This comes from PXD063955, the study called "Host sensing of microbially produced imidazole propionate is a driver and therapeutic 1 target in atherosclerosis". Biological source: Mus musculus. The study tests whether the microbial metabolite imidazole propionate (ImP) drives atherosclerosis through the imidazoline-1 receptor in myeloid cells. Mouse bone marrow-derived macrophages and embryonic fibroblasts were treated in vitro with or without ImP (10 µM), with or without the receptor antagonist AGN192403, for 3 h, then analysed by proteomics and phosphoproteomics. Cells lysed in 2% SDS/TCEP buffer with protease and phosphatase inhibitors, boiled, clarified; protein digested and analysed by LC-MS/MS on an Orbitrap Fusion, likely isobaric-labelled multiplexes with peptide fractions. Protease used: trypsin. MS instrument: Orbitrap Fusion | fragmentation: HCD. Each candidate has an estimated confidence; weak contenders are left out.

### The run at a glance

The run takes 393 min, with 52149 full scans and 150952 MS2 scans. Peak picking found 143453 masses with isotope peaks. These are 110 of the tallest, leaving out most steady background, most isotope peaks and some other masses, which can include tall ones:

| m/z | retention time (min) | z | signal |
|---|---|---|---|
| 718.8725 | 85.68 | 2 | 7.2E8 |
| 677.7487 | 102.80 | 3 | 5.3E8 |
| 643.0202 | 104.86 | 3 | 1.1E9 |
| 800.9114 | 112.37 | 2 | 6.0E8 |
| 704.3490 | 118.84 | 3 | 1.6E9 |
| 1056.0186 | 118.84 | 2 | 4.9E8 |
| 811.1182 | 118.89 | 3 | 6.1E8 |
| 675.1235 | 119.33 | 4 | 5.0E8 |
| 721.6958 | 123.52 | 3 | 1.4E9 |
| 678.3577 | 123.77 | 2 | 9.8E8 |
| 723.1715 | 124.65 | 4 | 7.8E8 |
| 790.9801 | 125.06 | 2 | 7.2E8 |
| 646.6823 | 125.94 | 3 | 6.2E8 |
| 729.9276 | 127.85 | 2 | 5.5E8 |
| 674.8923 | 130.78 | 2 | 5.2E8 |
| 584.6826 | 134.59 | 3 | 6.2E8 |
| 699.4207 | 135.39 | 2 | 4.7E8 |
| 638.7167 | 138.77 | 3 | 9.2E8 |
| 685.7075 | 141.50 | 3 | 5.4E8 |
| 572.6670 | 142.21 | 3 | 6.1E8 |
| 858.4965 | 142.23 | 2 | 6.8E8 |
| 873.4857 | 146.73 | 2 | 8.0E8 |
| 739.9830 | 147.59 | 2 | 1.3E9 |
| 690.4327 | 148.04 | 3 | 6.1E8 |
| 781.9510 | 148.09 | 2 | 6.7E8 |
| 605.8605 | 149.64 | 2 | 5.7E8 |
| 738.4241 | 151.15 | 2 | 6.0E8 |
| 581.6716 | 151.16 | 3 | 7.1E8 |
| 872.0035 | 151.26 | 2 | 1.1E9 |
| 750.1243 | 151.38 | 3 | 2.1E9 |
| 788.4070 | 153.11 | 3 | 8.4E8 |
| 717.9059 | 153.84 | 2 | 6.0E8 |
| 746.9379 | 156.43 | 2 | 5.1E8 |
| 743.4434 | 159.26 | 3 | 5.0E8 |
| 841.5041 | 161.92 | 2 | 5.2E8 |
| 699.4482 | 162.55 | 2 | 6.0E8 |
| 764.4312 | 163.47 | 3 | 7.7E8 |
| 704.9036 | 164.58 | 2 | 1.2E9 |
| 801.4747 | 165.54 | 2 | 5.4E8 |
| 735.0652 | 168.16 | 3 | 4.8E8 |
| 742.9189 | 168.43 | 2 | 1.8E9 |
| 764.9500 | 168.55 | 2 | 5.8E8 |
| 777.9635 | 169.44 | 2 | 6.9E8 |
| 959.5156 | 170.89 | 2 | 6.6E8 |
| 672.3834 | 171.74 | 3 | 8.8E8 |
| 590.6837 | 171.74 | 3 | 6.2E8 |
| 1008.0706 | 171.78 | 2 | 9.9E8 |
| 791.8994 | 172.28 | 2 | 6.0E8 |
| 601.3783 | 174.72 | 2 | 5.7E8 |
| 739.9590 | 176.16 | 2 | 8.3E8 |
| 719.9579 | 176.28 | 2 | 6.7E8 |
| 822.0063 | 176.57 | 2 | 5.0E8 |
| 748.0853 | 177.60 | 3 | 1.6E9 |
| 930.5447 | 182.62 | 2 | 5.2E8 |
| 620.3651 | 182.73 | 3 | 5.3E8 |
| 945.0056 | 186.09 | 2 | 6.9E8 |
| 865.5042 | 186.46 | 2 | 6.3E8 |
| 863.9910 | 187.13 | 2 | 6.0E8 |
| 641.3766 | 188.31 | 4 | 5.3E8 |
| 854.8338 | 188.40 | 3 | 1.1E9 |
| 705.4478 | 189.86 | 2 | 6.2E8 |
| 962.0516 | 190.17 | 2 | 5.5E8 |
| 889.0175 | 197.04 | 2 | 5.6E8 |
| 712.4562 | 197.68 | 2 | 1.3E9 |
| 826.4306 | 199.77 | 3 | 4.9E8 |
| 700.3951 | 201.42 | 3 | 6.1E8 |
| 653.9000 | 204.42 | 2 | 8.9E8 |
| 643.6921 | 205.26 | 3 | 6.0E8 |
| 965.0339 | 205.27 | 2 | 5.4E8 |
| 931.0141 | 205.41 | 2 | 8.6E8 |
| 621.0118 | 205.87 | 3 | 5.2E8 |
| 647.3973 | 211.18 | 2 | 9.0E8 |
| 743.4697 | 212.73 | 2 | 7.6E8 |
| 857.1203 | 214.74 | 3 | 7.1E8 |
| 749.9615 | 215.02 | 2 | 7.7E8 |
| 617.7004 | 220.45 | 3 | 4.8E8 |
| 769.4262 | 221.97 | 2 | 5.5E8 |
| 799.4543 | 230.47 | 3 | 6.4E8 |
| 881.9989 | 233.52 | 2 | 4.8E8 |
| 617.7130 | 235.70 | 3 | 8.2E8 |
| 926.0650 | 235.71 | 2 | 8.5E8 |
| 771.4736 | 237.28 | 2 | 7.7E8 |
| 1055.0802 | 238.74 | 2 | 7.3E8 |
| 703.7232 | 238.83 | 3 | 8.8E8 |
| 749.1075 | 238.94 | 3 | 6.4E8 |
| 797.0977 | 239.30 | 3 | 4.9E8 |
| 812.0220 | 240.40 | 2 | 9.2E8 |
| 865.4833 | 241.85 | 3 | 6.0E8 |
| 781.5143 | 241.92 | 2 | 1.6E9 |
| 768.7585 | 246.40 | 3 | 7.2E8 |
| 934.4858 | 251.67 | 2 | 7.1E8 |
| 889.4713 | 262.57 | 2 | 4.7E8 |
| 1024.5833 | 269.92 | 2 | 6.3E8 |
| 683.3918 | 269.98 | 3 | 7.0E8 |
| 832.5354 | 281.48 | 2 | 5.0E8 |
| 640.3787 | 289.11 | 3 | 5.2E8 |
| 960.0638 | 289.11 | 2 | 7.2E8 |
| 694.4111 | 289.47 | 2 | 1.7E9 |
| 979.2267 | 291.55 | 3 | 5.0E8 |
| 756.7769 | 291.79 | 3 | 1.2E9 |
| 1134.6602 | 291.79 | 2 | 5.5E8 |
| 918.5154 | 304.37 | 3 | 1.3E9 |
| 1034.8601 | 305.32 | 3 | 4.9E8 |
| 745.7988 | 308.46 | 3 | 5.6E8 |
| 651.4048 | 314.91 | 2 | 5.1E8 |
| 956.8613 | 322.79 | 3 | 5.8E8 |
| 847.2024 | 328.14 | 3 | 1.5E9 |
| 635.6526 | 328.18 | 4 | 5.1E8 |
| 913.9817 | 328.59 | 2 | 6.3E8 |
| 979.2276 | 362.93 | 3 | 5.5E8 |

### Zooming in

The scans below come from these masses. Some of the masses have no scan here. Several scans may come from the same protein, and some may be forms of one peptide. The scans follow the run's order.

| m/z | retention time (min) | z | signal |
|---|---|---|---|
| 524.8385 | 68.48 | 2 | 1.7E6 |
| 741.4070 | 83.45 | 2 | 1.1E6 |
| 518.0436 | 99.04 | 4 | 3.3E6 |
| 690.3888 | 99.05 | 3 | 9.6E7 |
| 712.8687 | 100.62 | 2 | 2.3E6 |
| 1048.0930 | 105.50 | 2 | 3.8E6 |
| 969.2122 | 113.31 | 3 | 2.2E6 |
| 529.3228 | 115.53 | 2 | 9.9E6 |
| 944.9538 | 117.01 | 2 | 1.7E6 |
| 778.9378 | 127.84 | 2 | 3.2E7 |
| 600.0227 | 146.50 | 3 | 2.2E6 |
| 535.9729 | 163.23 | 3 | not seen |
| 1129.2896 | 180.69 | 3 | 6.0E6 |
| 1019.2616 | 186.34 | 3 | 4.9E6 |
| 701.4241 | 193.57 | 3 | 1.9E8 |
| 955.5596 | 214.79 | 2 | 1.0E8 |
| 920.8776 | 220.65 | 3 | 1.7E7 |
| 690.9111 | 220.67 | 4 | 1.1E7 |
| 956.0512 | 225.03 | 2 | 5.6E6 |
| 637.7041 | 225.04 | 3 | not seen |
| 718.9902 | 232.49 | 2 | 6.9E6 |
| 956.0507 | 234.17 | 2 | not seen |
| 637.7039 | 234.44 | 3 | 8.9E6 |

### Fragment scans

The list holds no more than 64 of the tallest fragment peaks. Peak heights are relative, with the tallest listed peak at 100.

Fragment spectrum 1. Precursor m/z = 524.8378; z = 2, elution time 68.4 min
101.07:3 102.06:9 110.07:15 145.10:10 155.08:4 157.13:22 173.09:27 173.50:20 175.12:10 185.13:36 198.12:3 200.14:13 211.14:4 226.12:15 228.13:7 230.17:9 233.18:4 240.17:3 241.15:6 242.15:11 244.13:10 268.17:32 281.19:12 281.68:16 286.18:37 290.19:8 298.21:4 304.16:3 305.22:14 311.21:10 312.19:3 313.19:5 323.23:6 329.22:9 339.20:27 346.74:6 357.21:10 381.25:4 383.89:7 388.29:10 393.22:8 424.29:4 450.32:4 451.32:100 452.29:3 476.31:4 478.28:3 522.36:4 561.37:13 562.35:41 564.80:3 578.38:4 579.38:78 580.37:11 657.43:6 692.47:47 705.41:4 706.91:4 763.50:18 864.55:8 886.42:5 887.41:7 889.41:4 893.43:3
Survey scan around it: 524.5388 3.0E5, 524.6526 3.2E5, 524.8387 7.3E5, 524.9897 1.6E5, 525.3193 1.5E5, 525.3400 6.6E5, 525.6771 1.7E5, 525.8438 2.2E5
Fragment matches: 451.32 [y1], 579.38 [y2], 692.47 [y3], 763.50 [y4], 864.55 [y5], 185.13 [b2], 286.18 [b3], 357.21 [b4], 561.37 [y2-H2O], 562.35 [y2-NH3], 268.17 [b3-H2O], 339.20 [b4-H2O], 452.29 [b5-H2O], 157.13 [a2], 329.22 [a4], 145.10 [int(AT-CO)], 155.08 [int(AT-H2O)], 173.09 [int(AT)], 226.12 [int(ATA-H2O)], 242.15 [int(LQ)], 244.13 [int(ATA)], 313.19 [int(ALQ)], 101.07 [immonium Q], 305.22 [whole tag]
Peptide: LATALQK[+304.2071]
How sure: confident, 98%
Close rivals: nothing close

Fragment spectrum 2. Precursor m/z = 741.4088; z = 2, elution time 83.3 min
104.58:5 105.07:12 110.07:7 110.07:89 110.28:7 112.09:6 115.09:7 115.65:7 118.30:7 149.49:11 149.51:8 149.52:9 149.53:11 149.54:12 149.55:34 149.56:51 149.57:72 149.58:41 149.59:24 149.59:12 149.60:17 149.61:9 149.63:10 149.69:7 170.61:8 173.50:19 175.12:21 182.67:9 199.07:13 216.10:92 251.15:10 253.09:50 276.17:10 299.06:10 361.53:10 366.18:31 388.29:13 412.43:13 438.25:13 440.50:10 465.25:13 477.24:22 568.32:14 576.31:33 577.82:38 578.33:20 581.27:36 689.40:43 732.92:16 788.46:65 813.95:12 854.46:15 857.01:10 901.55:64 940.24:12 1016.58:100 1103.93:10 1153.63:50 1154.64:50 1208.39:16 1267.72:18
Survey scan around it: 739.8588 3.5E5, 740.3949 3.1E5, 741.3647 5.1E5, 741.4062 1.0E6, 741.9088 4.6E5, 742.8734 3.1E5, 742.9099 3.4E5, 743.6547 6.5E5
Fragment matches: no assignments
Peptide: none found

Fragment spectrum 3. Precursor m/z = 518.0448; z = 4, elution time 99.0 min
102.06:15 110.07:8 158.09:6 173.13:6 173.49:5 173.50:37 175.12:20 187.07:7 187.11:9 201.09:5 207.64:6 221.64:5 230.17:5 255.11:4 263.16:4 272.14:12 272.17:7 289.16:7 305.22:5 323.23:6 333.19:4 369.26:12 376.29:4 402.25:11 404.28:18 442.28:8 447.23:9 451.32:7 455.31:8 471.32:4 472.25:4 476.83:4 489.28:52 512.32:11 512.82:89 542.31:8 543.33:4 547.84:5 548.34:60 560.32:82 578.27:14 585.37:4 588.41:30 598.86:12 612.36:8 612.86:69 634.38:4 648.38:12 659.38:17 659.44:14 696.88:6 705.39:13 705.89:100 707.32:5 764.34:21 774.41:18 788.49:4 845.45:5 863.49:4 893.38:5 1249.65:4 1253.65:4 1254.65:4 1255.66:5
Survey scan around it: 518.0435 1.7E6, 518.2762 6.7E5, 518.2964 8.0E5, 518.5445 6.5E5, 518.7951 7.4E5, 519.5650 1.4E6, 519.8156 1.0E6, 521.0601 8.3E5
Fragment matches: 175.12 [y1], 289.16 [y2], 402.25 [y3], 489.28 [y4], 560.32 [y5], 659.38 [y6], 774.41 [y7], 845.45 [y8], 369.26 [b1(2+)], 455.31 [b3(2+)], 512.82 [b4(2+)], 548.34 [b5(2+)], 612.86 [b6(2+)], 648.38 [b7(2+)], 705.89 [b8(2+)], 158.09 [y1-NH3], 272.14 [y2-NH3], 472.25 [y4-NH3], 542.31 [y5-H2O], 696.88 [b8-H2O(2+)], 187.07 [int(DA)], 201.09 [int(AE)], 102.06 [immonium E], 305.22 [whole tag]
Peptide: [+304.2071]-K[+304.2071]ATDAEADVASLNR
How sure: confident, 99%
Close rivals: nothing close

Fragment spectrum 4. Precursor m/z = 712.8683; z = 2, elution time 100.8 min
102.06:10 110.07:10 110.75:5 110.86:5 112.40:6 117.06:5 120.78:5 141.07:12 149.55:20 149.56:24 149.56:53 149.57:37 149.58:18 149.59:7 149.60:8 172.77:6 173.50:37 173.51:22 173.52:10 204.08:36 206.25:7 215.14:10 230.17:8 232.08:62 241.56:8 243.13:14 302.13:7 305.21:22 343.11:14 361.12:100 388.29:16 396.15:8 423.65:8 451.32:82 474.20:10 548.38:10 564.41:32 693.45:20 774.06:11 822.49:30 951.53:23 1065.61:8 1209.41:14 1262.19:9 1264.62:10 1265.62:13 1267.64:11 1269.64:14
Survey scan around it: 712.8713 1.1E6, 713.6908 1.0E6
Fragment matches: 451.32 [y1], 564.41 [y2], 693.45 [y3], 822.49 [y4], 951.53 [y5], 232.08 [b2], 361.12 [b3], 474.20 [b4], 343.11 [b3-H2O], 204.08 [a2], 215.14 [int(EL-CO)], 243.13 [int(EL)], 102.06 [immonium E], 305.21 [whole tag]
Peptide: C[+57.0215]AELEEELK[+304.2071]
How sure: confident, 99%
Close rivals: nothing close

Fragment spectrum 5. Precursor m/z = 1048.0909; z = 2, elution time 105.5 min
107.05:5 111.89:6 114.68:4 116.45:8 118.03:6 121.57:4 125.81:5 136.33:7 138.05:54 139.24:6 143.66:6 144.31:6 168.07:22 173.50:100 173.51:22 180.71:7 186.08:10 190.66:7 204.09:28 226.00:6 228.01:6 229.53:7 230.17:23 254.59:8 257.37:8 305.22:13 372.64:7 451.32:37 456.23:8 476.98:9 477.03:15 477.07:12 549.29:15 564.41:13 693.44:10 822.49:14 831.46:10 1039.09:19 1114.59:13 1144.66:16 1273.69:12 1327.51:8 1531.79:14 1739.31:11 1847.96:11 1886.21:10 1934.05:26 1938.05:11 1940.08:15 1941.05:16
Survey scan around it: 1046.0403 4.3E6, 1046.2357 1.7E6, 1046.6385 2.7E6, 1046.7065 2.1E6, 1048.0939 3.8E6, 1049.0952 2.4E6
Fragment matches: 451.32 [y1], 564.41 [y2], 693.44 [y3], 822.49 [y4], 1114.59 [y6], 831.46 [y8(2+)], 549.29 [b2], 1144.66 [b4], 1273.69 [b5], 1531.79 [b7], 1039.09 [precursor-H2O(2+)], 305.22 [whole tag]
Peptide: [+304.2071]-EDK[+304.2071]YEEEIK[+304.2071]
How sure: confident, 99%
Close rivals: nothing close

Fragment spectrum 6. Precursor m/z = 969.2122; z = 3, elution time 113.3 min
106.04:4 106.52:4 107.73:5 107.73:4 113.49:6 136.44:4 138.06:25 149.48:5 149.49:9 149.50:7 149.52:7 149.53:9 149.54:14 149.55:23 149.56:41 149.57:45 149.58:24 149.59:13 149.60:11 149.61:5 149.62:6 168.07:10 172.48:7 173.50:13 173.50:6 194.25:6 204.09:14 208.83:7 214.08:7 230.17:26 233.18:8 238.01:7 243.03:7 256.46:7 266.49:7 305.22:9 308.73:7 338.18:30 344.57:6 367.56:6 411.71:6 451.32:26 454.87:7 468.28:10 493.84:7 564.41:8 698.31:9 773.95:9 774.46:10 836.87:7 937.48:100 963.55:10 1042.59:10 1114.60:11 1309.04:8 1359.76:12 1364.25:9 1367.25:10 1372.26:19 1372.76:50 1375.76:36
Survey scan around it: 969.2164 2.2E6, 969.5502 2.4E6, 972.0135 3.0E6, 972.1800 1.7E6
Relative to scan 5, the neutral mass is about 810.45 Da heavier. Shared peaks include scan 5's y1, y2 and y6. Moved by the same mass: that scan's b2 to 1359.76 (b6 here).
Fragment matches: 451.32 [y1], 564.41 [y2], 1114.60 [y6], 773.95 [y7(2+)], 468.28 [b1], 1359.76 [b6], 1042.59 [b9(2+)], 963.55 [precursor-NH3(3+)], 305.22 [whole tag], 774.46 [y7(2+) 13C]
Peptide: [+304.2071]-YSQK[+304.2071]EDK[+304.2071]YEEEIK[+304.2071]
How sure: leaning, 70%
Close rivals: nothing close

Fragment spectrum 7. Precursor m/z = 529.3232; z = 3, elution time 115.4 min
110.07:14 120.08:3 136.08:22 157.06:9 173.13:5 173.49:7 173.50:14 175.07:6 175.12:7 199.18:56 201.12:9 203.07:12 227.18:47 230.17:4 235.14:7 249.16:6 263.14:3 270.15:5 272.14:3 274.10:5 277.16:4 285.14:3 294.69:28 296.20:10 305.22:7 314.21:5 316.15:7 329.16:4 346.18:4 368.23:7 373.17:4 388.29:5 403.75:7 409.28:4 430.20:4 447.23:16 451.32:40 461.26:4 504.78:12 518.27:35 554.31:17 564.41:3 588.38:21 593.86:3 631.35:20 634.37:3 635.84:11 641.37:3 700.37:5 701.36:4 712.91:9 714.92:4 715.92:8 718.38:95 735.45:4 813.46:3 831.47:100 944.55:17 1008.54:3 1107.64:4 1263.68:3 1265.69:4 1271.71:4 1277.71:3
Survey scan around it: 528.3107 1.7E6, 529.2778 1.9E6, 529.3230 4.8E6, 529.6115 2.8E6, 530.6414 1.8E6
Fragment matches: no assignments
Peptide: none found

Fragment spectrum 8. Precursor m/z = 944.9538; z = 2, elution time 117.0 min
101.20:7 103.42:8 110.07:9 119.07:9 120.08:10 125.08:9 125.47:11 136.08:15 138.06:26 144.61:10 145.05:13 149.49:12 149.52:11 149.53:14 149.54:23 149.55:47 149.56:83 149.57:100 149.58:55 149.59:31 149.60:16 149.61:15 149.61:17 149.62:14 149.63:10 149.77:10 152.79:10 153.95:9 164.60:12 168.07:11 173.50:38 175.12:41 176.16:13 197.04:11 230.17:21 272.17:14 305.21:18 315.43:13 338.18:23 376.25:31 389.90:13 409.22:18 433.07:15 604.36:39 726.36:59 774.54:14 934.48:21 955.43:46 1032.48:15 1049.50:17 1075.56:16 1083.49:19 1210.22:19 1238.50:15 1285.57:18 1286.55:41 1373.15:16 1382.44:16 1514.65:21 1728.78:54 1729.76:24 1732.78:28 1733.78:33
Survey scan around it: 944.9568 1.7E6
Fragment matches: 175.12 [y1], 338.18 [y2], 726.36 [y6], 955.43 [y8], 376.25 [b1], 604.36 [b3], 934.48 [b6], 136.08 [immonium Y], 305.21 [whole tag]
Peptide: [+304.2071]-ALDQSDNDMSAVYR
How sure: fairly confident, 90%
Close rivals: nothing close

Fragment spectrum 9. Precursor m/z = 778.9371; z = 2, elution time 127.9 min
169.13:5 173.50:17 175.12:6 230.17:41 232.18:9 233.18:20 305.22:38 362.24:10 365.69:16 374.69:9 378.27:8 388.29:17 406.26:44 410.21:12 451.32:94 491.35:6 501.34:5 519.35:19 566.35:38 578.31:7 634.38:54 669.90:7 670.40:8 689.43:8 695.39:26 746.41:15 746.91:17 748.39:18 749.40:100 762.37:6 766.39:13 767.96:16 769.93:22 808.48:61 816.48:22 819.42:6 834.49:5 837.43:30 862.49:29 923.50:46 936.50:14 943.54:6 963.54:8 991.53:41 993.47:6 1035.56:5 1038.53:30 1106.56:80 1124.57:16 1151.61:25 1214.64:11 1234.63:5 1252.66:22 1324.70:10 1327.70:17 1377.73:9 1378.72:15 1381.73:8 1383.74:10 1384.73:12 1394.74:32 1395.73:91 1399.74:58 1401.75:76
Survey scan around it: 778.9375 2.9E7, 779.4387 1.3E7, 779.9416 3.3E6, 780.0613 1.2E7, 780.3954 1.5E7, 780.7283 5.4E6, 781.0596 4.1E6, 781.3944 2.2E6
Fragment matches: 451.32 [y1], 566.35 [y2], 695.39 [y3], 808.48 [y4], 923.50 [y5], 1038.53 [y6], 1151.61 [y7], 406.26 [b1], 519.35 [b2], 634.38 [b3], 749.40 [b4], 862.49 [b5], 991.53 [b6], 1106.56 [b7], 501.34 [b2-H2O], 378.27 [a1], 491.35 [a2], 834.49 [a5], 963.54 [a6], 769.93 [precursor-H2O(2+)], 305.22 [whole tag]
Peptide: [+304.2071]-TIDDLEDK[+304.2071]
How sure: confident, 99%
Close rivals: nothing close

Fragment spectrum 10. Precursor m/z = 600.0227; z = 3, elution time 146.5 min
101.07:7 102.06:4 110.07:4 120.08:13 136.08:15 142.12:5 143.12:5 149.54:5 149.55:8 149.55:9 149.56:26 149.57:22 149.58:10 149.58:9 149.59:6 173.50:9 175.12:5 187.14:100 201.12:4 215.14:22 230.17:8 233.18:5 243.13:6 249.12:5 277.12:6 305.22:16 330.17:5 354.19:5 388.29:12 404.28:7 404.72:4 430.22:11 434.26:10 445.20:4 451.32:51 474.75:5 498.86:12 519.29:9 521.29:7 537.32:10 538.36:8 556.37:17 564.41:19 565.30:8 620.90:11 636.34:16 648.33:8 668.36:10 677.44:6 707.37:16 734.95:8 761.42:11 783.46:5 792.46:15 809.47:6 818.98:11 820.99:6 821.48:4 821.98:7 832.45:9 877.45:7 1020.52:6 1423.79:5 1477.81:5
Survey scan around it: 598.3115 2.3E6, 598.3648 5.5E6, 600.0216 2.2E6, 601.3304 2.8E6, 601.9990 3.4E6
Fragment matches: 451.32 [y1], 564.41 [y2], 498.86 [y3(2+)], 556.37 [y4(2+)], 620.90 [y5(2+)], 677.44 [y6(2+)], 734.95 [y7(2+)], 792.46 [y8(2+)], 215.14 [b2], 330.17 [b3], 445.20 [b4], 783.46 [y8-H2O(2+)], 187.14 [a2], 102.06 [immonium E], 305.22 [whole tag]
Peptide: TIDDLEDK[+304.2071]LK[+304.2071]
How sure: confident, 99%
Close rivals: nothing close

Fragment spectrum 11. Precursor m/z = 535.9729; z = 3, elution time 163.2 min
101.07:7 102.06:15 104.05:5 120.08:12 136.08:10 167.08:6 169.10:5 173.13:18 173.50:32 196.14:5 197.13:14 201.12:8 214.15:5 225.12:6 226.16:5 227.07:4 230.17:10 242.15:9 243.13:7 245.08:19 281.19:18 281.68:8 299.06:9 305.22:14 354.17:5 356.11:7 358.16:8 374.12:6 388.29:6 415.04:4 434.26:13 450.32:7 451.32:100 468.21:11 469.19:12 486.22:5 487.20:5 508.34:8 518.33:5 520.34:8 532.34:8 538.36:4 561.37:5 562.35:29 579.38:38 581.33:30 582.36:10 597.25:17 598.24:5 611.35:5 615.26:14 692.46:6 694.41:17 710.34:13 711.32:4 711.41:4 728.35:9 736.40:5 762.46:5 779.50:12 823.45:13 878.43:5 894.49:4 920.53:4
Fragment matches: 451.32 [y1], 226.16 [y1(2+)], 579.38 [y2], 692.46 [y3], 779.50 [y4], 242.15 [b2], 486.22 [b4], 615.26 [b5], 728.35 [b6], 561.37 [y2-H2O], 562.35 [y2-NH3], 281.68 [y2-NH3(2+)], 762.46 [y4-NH3], 225.12 [b2-NH3], 354.17 [b3-NH3], 468.21 [b4-H2O], 469.19 [b4-NH3], 597.25 [b5-H2O], 598.24 [b5-NH3], 710.34 [b6-H2O], 711.32 [b6-NH3], 101.07 [a1], 214.15 [a2], 173.13 [int(SL-CO)], 201.12 [int(SL)], 227.07 [int(ED-H2O)], 243.13 [int(LE)], 245.08 [int(ED)], 356.11 [int(EDE-H2O)], 358.16 [int(LED)], 374.12 [int(EDE)], 487.20 [int(LEDE)], 102.06 [immonium E], 305.22 [whole tag]
Peptide: QLEDELVSLQK[+304.2071]
How sure: confident, 99%
Close rivals: nothing close

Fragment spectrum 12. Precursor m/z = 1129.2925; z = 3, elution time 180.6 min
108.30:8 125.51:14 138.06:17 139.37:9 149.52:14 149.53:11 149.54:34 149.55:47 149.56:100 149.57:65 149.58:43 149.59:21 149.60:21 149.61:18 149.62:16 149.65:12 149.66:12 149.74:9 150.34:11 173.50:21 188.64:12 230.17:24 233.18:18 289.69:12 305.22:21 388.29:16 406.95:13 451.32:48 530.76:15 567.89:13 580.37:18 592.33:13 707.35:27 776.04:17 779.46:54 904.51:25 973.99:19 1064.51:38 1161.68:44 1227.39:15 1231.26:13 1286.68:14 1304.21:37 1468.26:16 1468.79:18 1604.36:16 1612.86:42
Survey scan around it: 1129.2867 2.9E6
Fragment matches: 451.32 [y1], 580.37 [y2], 779.46 [y4], 1161.68 [y12(2+)], 592.33 [b3], 707.35 [b4], 1064.51 [b7], 973.99 [b12(2+)], 1304.21 [b15(2+)], 305.22 [whole tag]
Peptide: [+304.2071]-GTEDELDK[+304.2071]YSEALK[+304.2071]DAQEK[+304.2071]
How sure: fairly confident, 90%
Close rivals: nothing close

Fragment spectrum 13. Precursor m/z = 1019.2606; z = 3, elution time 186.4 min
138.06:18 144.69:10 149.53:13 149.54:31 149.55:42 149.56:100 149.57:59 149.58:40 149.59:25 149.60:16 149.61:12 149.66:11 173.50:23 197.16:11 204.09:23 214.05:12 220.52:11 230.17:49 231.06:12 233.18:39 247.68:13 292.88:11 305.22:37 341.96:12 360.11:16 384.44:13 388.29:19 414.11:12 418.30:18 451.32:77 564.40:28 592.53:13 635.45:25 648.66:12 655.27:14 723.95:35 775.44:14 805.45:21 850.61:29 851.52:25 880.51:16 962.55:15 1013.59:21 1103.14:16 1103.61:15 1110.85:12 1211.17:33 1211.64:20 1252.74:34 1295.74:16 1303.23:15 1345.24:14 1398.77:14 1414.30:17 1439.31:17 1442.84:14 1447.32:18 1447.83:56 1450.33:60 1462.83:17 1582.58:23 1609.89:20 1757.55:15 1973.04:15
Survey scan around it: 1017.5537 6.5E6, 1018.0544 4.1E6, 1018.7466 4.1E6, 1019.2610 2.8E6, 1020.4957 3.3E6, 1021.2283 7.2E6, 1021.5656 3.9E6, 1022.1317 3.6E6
Fragment matches: 451.32 [y1], 564.40 [y2], 635.45 [y3], 851.52 [y5], 723.95 [y7(2+)], 1103.61 [y14(2+)], 418.30 [b1], 850.61 [b2], 1252.74 [b6], 1609.89 [b9], 805.45 [b9(2+)], 1103.14 [b11(2+)], 1211.17 [b13(2+)], 1303.23 [b15(2+)], 1013.59 [precursor-NH3(3+)], 305.22 [whole tag]
Peptide: [+304.2071]-LK[+304.2071]GTEDELDK[+304.2071]YSEALK[+304.2071]
How sure: confident, 99%
Close rivals: nothing close

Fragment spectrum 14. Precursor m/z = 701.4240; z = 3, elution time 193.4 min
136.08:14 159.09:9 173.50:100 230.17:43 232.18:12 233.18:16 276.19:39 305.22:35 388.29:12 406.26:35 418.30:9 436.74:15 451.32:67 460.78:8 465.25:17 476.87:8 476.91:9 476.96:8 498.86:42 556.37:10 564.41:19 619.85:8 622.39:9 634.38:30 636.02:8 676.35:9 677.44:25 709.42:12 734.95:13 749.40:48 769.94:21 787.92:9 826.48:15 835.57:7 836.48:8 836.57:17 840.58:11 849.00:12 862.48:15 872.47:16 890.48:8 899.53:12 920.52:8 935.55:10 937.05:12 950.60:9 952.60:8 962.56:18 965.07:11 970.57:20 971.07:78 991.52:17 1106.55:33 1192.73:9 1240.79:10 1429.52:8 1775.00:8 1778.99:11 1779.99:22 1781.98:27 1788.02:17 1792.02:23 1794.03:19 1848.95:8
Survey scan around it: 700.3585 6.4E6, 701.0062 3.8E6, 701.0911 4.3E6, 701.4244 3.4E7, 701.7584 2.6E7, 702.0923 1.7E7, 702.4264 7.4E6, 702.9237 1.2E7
Relative to scan 10, this peptide measures about 304.20 Da heavier. The peaks in common include that scan's y1, y2, y3(2+), y4(2+), y6(2+) and y7(2+). Moved by the same mass: that scan's b3 to 634.38, b4 to 749.40.
Fragment matches: 451.32 [y1], 564.41 [y2], 498.86 [y3(2+)], 556.37 [y4(2+)], 1240.79 [y5], 677.44 [y6(2+)], 734.95 [y7(2+)], 849.00 [y9(2+)], 406.26 [b1], 634.38 [b3], 749.40 [b4], 862.48 [b5], 991.52 [b6], 1106.55 [b7], 769.94 [b8(2+)], 826.48 [b9(2+)], 305.22 [whole tag]
Peptide: [+304.2071]-TIDDLEDK[+304.2071]LK[+304.2071]
How sure: confident, 99%
Close rivals: nothing close

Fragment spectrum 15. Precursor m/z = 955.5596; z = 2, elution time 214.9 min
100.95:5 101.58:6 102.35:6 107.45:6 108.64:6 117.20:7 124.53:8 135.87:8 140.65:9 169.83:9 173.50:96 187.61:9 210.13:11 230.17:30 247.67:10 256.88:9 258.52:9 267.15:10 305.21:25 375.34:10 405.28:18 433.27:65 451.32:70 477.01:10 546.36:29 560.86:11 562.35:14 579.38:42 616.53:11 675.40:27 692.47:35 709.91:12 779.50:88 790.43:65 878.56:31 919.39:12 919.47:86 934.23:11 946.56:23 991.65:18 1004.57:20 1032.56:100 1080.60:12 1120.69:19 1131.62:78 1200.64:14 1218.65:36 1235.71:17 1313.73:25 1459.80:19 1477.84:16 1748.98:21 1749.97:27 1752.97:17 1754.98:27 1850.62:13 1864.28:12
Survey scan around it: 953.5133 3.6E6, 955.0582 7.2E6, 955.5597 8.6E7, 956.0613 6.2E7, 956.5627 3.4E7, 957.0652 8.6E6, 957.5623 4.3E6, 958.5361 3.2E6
Against scan 11, this peptide measures about 304.21 Da heavier. The peaks in common include that scan's y1, y2, y3 and y4. Shifted by that mass: that scan's b2 to 546.36, b4 to 790.43, b5 to 919.47, b6 to 1032.56.
Fragment matches: 451.32 [y1], 579.38 [y2], 692.47 [y3], 779.50 [y4], 878.56 [y5], 991.65 [y6], 1120.69 [y7], 1235.71 [y8], 1477.84 [y10], 433.27 [b1], 546.36 [b2], 675.40 [b3], 790.43 [b4], 919.47 [b5], 1032.56 [b6], 1131.62 [b7], 1218.65 [b8], 1459.80 [b10], 562.35 [y2-NH3], 1200.64 [b8-H2O], 1313.73 [b9-H2O], 405.28 [a1], 1004.57 [a6], 946.56 [precursor-H2O(2+)], 305.21 [whole tag]
Peptide: [+304.2071]-QLEDELVSLQK[+304.2071]
How sure: confident, 99%
Close rivals: nothing close

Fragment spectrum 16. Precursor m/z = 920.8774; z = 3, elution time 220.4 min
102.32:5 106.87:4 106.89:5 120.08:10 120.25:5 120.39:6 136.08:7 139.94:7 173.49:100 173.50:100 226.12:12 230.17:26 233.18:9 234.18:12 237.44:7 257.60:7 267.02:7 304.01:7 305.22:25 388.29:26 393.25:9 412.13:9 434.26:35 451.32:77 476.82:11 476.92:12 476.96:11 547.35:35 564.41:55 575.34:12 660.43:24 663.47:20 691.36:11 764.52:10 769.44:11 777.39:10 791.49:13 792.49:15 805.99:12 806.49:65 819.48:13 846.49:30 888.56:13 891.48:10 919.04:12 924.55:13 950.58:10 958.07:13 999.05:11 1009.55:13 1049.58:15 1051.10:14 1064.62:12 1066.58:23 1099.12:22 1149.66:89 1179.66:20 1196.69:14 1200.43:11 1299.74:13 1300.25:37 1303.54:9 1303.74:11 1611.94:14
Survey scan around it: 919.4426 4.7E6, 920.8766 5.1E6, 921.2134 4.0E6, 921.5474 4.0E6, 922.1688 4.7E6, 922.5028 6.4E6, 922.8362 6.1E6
Fragment matches: 451.32 [y1], 564.41 [y2], 663.47 [y3], 764.52 [y4], 924.55 [y5], 1149.66 [y7], 575.34 [y7(2+)], 791.49 [y8(2+)], 958.07 [y11(2+)], 1051.10 [y13(2+)], 434.26 [b1], 547.35 [b2], 660.43 [b3], 846.49 [b5], 1009.55 [b6], 1066.58 [b7], 1179.66 [b8], 806.49 [b9(2+)], 919.04 [b11(2+)], 999.05 [b12(2+)], 1049.58 [b13(2+)], 1099.12 [b14(2+)], 226.12 [int(PQ)], 136.08 [immonium Y], 305.22 [whole tag]
Peptide: [+304.2071]-ELLGEYGLK[+304.2071]PQC[+57.0215]TVIK[+304.2071]
How sure: confident, 99%
Close rivals: nothing close

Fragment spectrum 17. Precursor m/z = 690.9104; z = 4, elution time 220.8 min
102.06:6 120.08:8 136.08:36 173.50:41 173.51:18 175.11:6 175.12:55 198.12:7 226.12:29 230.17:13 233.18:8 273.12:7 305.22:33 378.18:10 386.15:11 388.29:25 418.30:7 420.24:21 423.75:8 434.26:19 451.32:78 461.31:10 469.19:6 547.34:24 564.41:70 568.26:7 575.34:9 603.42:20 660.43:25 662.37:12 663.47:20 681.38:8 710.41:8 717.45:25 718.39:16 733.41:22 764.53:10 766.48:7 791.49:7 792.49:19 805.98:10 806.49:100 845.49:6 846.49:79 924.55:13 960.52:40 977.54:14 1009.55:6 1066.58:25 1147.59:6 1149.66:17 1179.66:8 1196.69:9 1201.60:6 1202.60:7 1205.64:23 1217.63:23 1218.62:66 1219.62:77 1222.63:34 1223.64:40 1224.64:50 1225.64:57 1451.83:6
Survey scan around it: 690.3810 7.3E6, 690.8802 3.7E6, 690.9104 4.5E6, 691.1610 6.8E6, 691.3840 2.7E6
The same neutral mass as scan 16, at another charge and at about the same time. Recurring here: that scan's y1, y2, y3, y4, y5, y7, y7(2+) and y8(2+).
Fragment matches: 451.32 [y1], 564.41 [y2], 663.47 [y3], 764.53 [y4], 924.55 [y5], 1149.66 [y7], 575.34 [y7(2+)], 791.49 [y8(2+)], 434.26 [b1], 547.34 [b2], 660.43 [b3], 717.45 [b4], 846.49 [b5], 1009.55 [b6], 1066.58 [b7], 1179.66 [b8], 806.49 [b9(2+)], 386.15 [int(PQC[+57.0215])], 603.42 [int(GLK[+304.2071])], 766.48 [int(YGLK[+304.2071])], 102.06 [immonium E], 136.08 [immonium Y], 305.22 [whole tag]
Peptide: [+304.2071]-ELLGEYGLK[+304.2071]PQC[+57.0215]TVIK[+304.2071]
How sure: confident, 99%
Close rivals: nothing close
Probable co-eluting peptide: [+304.2071]-DLEALMLDR (2+), giving 175.12 [y1], 662.37 [b3], 718.39 [y6], 733.41 [b4], 960.52 [y8], 977.54 [b6], 1205.64 [b8]

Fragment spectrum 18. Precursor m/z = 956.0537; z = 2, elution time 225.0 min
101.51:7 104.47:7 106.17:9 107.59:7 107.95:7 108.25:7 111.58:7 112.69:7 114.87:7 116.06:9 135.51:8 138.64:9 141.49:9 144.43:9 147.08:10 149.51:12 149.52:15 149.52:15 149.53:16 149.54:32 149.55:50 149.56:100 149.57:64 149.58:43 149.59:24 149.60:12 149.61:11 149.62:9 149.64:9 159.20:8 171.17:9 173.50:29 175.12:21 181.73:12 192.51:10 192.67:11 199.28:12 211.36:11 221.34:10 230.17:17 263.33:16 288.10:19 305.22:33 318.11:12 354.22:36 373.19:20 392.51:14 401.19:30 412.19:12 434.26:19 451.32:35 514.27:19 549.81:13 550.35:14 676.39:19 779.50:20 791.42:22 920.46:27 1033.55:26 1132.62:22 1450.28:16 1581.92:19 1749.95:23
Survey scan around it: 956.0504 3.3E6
Compared with scan 15, this peptide measures about 0.99 Da heavier. The peaks in common include scan 15's y1 and y4. Shifted by that mass: that scan's b1 to 434.26, b3 to 676.39, b4 to 791.42, b5 to 920.46, b6 to 1033.55.
Fragment matches: 451.32 [y1], 779.50 [y4], 434.26 [b1], 676.39 [b3], 791.42 [b4], 920.46 [b5], 1033.55 [b6], 1132.62 [b7], 305.22 [whole tag]
Peptide: [+304.2071]-Q[+0.9840]LEDELVSLQK[+304.2071]
How sure: confident, 99%
Close rivals: nothing close

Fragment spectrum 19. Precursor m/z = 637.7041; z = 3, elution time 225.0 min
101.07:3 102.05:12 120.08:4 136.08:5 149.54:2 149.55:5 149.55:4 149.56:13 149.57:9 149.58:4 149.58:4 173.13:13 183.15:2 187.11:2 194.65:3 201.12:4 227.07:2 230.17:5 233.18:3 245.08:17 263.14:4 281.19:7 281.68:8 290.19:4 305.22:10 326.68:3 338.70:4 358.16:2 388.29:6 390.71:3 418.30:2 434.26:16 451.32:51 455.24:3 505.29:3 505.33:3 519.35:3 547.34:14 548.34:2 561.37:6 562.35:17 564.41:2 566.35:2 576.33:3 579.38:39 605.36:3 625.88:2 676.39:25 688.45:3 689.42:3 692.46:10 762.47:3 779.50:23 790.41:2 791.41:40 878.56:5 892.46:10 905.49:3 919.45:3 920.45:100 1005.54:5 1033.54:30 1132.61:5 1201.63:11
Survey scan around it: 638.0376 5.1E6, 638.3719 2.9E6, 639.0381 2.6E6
Same neutral mass as scan 18, in a different charge state and at about the same time. The peaks in common include that scan's b1, b3, b4, b5, b6, b7, y1 and y4.
Fragment matches: 451.32 [y1], 579.38 [y2], 290.19 [y2(2+)], 692.46 [y3], 779.50 [y4], 878.56 [y5], 434.26 [b1], 547.34 [b2], 676.39 [b3], 791.41 [b4], 920.45 [b5], 1033.54 [b6], 1132.61 [b7], 561.37 [y2-H2O], 562.35 [y2-NH3], 281.68 [y2-NH3(2+)], 762.47 [y4-NH3], 1201.63 [b8-H2O], 519.35 [a2], 892.46 [a5], 1005.54 [a6], 173.13 [int(SL-CO)], 187.11 [int(VS)], 201.12 [int(SL)], 227.07 [int(ED-H2O)], 245.08 [int(ED)], 358.16 [int(LED)], 101.07 [immonium Q], 102.05 [immonium E], 305.22 [whole tag]
Peptide: [+304.2071]-Q[+0.9840]LEDELVSLQK[+304.2071]
How sure: confident, 99%
Close rivals: nothing close

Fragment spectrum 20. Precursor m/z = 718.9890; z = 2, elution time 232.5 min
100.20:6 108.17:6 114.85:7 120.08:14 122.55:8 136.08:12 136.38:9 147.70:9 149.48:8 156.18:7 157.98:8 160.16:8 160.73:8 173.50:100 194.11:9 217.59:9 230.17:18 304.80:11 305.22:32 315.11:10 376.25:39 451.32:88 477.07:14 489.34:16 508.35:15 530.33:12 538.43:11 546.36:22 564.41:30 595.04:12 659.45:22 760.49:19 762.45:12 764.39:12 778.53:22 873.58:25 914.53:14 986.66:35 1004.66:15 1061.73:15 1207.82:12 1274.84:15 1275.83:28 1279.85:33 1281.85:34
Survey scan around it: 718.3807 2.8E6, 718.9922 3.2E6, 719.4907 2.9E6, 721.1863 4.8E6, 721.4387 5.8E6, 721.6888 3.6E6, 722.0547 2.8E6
Fragment matches: 451.32 [y1], 564.41 [y2], 778.53 [y4], 1061.73 [y7], 376.25 [b1], 489.34 [b2], 546.36 [b3], 659.45 [b4], 760.49 [b5], 873.58 [b6], 986.66 [b7], 305.22 [whole tag]
Peptide: [+304.2071]-ALGITLIK[+304.2071]
How sure: confident, 99%
Close rivals: nothing close

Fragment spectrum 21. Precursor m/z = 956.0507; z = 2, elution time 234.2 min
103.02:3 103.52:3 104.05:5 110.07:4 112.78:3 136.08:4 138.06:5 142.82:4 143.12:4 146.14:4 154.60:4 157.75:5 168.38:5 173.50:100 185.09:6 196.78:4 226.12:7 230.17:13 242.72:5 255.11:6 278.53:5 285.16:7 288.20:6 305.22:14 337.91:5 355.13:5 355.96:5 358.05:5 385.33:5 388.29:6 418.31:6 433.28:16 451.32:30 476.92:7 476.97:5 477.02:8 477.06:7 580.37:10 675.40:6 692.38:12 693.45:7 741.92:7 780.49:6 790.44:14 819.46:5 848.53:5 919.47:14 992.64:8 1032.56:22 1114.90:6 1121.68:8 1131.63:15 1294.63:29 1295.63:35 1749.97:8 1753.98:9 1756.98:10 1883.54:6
Compared with scan 15, the neutral mass is about 0.98 Da heavier. Shared peaks include scan 15's b1, b3, b4, b5, b6, b7 and y1. Shifted by that mass: scan 15's y2 to 580.37, y3 to 693.45, y4 to 780.49, y6 to 992.64, y7 to 1121.68.
Fragment matches: 451.32 [y1], 580.37 [y2], 693.45 [y3], 780.49 [y4], 992.64 [y6], 1121.68 [y7], 433.28 [b1], 675.40 [b3], 790.44 [b4], 919.47 [b5], 1032.56 [b6], 1131.63 [b7], 305.22 [whole tag]
Peptide: [+304.2071]-QLEDELVSLQ[+0.9840]K[+304.2071]
How sure: confident, 99%
Close rivals: nothing close

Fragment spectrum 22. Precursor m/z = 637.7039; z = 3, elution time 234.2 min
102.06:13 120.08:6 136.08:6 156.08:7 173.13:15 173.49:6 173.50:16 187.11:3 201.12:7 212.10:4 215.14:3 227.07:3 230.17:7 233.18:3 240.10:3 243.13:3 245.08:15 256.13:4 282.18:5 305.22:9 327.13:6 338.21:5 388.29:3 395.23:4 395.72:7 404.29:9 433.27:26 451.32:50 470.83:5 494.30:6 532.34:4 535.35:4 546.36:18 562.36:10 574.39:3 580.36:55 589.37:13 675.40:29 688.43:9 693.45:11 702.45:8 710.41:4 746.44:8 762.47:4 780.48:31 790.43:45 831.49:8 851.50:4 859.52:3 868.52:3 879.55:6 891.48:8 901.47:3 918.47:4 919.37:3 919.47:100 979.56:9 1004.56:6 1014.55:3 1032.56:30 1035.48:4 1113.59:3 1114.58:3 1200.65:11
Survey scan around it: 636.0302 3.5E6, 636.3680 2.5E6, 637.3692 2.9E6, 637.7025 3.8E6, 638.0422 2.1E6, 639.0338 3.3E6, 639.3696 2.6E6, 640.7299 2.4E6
The same neutral mass as scan 21, at another charge and at about the same time. Recurring here: that scan's b3, b4, b5, b6, y1, y2, y3 and y4.
Fragment matches: 451.32 [y1], 580.36 [y2], 693.45 [y3], 780.48 [y4], 879.55 [y5], 433.27 [b1], 546.36 [b2], 675.40 [b3], 790.43 [b4], 919.47 [b5], 1032.56 [b6], 562.36 [y2-H2O], 762.47 [y4-H2O], 901.47 [b5-H2O], 1014.55 [b6-H2O], 1200.65 [b8-H2O], 891.48 [a5], 1004.56 [a6], 173.13 [int(SL-CO)], 187.11 [int(VS)], 201.12 [int(SL)], 215.14 [int(LE-CO)], 227.07 [int(ED-H2O)], 243.13 [int(LE)], 245.08 [int(ED)], 102.06 [immonium E], 305.22 [whole tag]
Peptide: [+304.2071]-QLEDELVSLQ[+0.9840]K[+304.2071]
How sure: confident, 99%
Close rivals: nothing close

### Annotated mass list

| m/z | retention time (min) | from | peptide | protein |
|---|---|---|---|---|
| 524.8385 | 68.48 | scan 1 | LATALQK[+304.2071] | Tpm1 (or a close relative) |
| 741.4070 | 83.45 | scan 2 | not assigned | - |
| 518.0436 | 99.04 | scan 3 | [+304.2071]-K[+304.2071]ATDAEADVASLNR | Tpm1 (or a close relative) |
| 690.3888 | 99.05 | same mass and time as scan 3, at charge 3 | [+304.2071]-K[+304.2071]ATDAEADVASLNR | Tpm1 (or a close relative) |
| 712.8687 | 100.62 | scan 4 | C[+57.0215]AELEEELK[+304.2071] | Tpm1 |
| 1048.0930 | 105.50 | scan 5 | [+304.2071]-EDK[+304.2071]YEEEIK[+304.2071] | Tpm1 (or a close relative) |
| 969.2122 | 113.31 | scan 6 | [+304.2071]-YSQK[+304.2071]EDK[+304.2071]YEEEIK[+304.2071] (uncertain) | Tpm1 (or a close relative), if the peptide is right |
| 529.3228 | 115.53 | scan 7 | not assigned | - |
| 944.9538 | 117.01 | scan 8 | [+304.2071]-ALDQSDNDMSAVYR | Glyr1 |
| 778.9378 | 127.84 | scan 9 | [+304.2071]-TIDDLEDK[+304.2071] | a variant or close relative of Tpm1 |
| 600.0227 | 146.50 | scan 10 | TIDDLEDK[+304.2071]LK[+304.2071] | a variant or close relative of Tpm1 |
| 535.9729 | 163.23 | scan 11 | QLEDELVSLQK[+304.2071] | Tpm1 |
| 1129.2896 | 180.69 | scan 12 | [+304.2071]-GTEDELDK[+304.2071]YSEALK[+304.2071]DAQEK[+304.2071] | Tpm1 (or a close relative) |
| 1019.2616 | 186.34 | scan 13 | [+304.2071]-LK[+304.2071]GTEDELDK[+304.2071]YSEALK[+304.2071] | Tpm1 (or a close relative) |
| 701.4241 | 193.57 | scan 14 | [+304.2071]-TIDDLEDK[+304.2071]LK[+304.2071] | a variant or close relative of Tpm1 |
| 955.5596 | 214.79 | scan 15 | [+304.2071]-QLEDELVSLQK[+304.2071] | Tpm1 |
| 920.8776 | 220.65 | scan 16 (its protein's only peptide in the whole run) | [+304.2071]-ELLGEYGLK[+304.2071]PQC[+57.0215]TVIK[+304.2071] | Isg15 (rests on one peptide) |
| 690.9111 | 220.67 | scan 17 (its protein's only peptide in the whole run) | [+304.2071]-ELLGEYGLK[+304.2071]PQC[+57.0215]TVIK[+304.2071] | Isg15 (rests on one peptide) |
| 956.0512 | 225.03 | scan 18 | [+304.2071]-Q[+0.9840]LEDELVSLQK[+304.2071] | Tpm1 |
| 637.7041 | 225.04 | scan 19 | [+304.2071]-Q[+0.9840]LEDELVSLQK[+304.2071] | Tpm1 |
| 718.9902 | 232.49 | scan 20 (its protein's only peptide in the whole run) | [+304.2071]-ALGITLIK[+304.2071] | Gpd1l (rests on one peptide) |
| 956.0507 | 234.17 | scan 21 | [+304.2071]-QLEDELVSLQ[+0.9840]K[+304.2071] | Tpm1 |
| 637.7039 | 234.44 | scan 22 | [+304.2071]-QLEDELVSLQ[+0.9840]K[+304.2071] | Tpm1 |

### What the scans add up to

- Scans 1, 3, 4, 5, 9, 10, 11, 12, 13, 14, 15, 18, 19, 21 and 22: 9 peptides of Tropomyosin alpha-1 chain (Tpm1, P58771) or of its close relatives. Scan 6 may belong here too.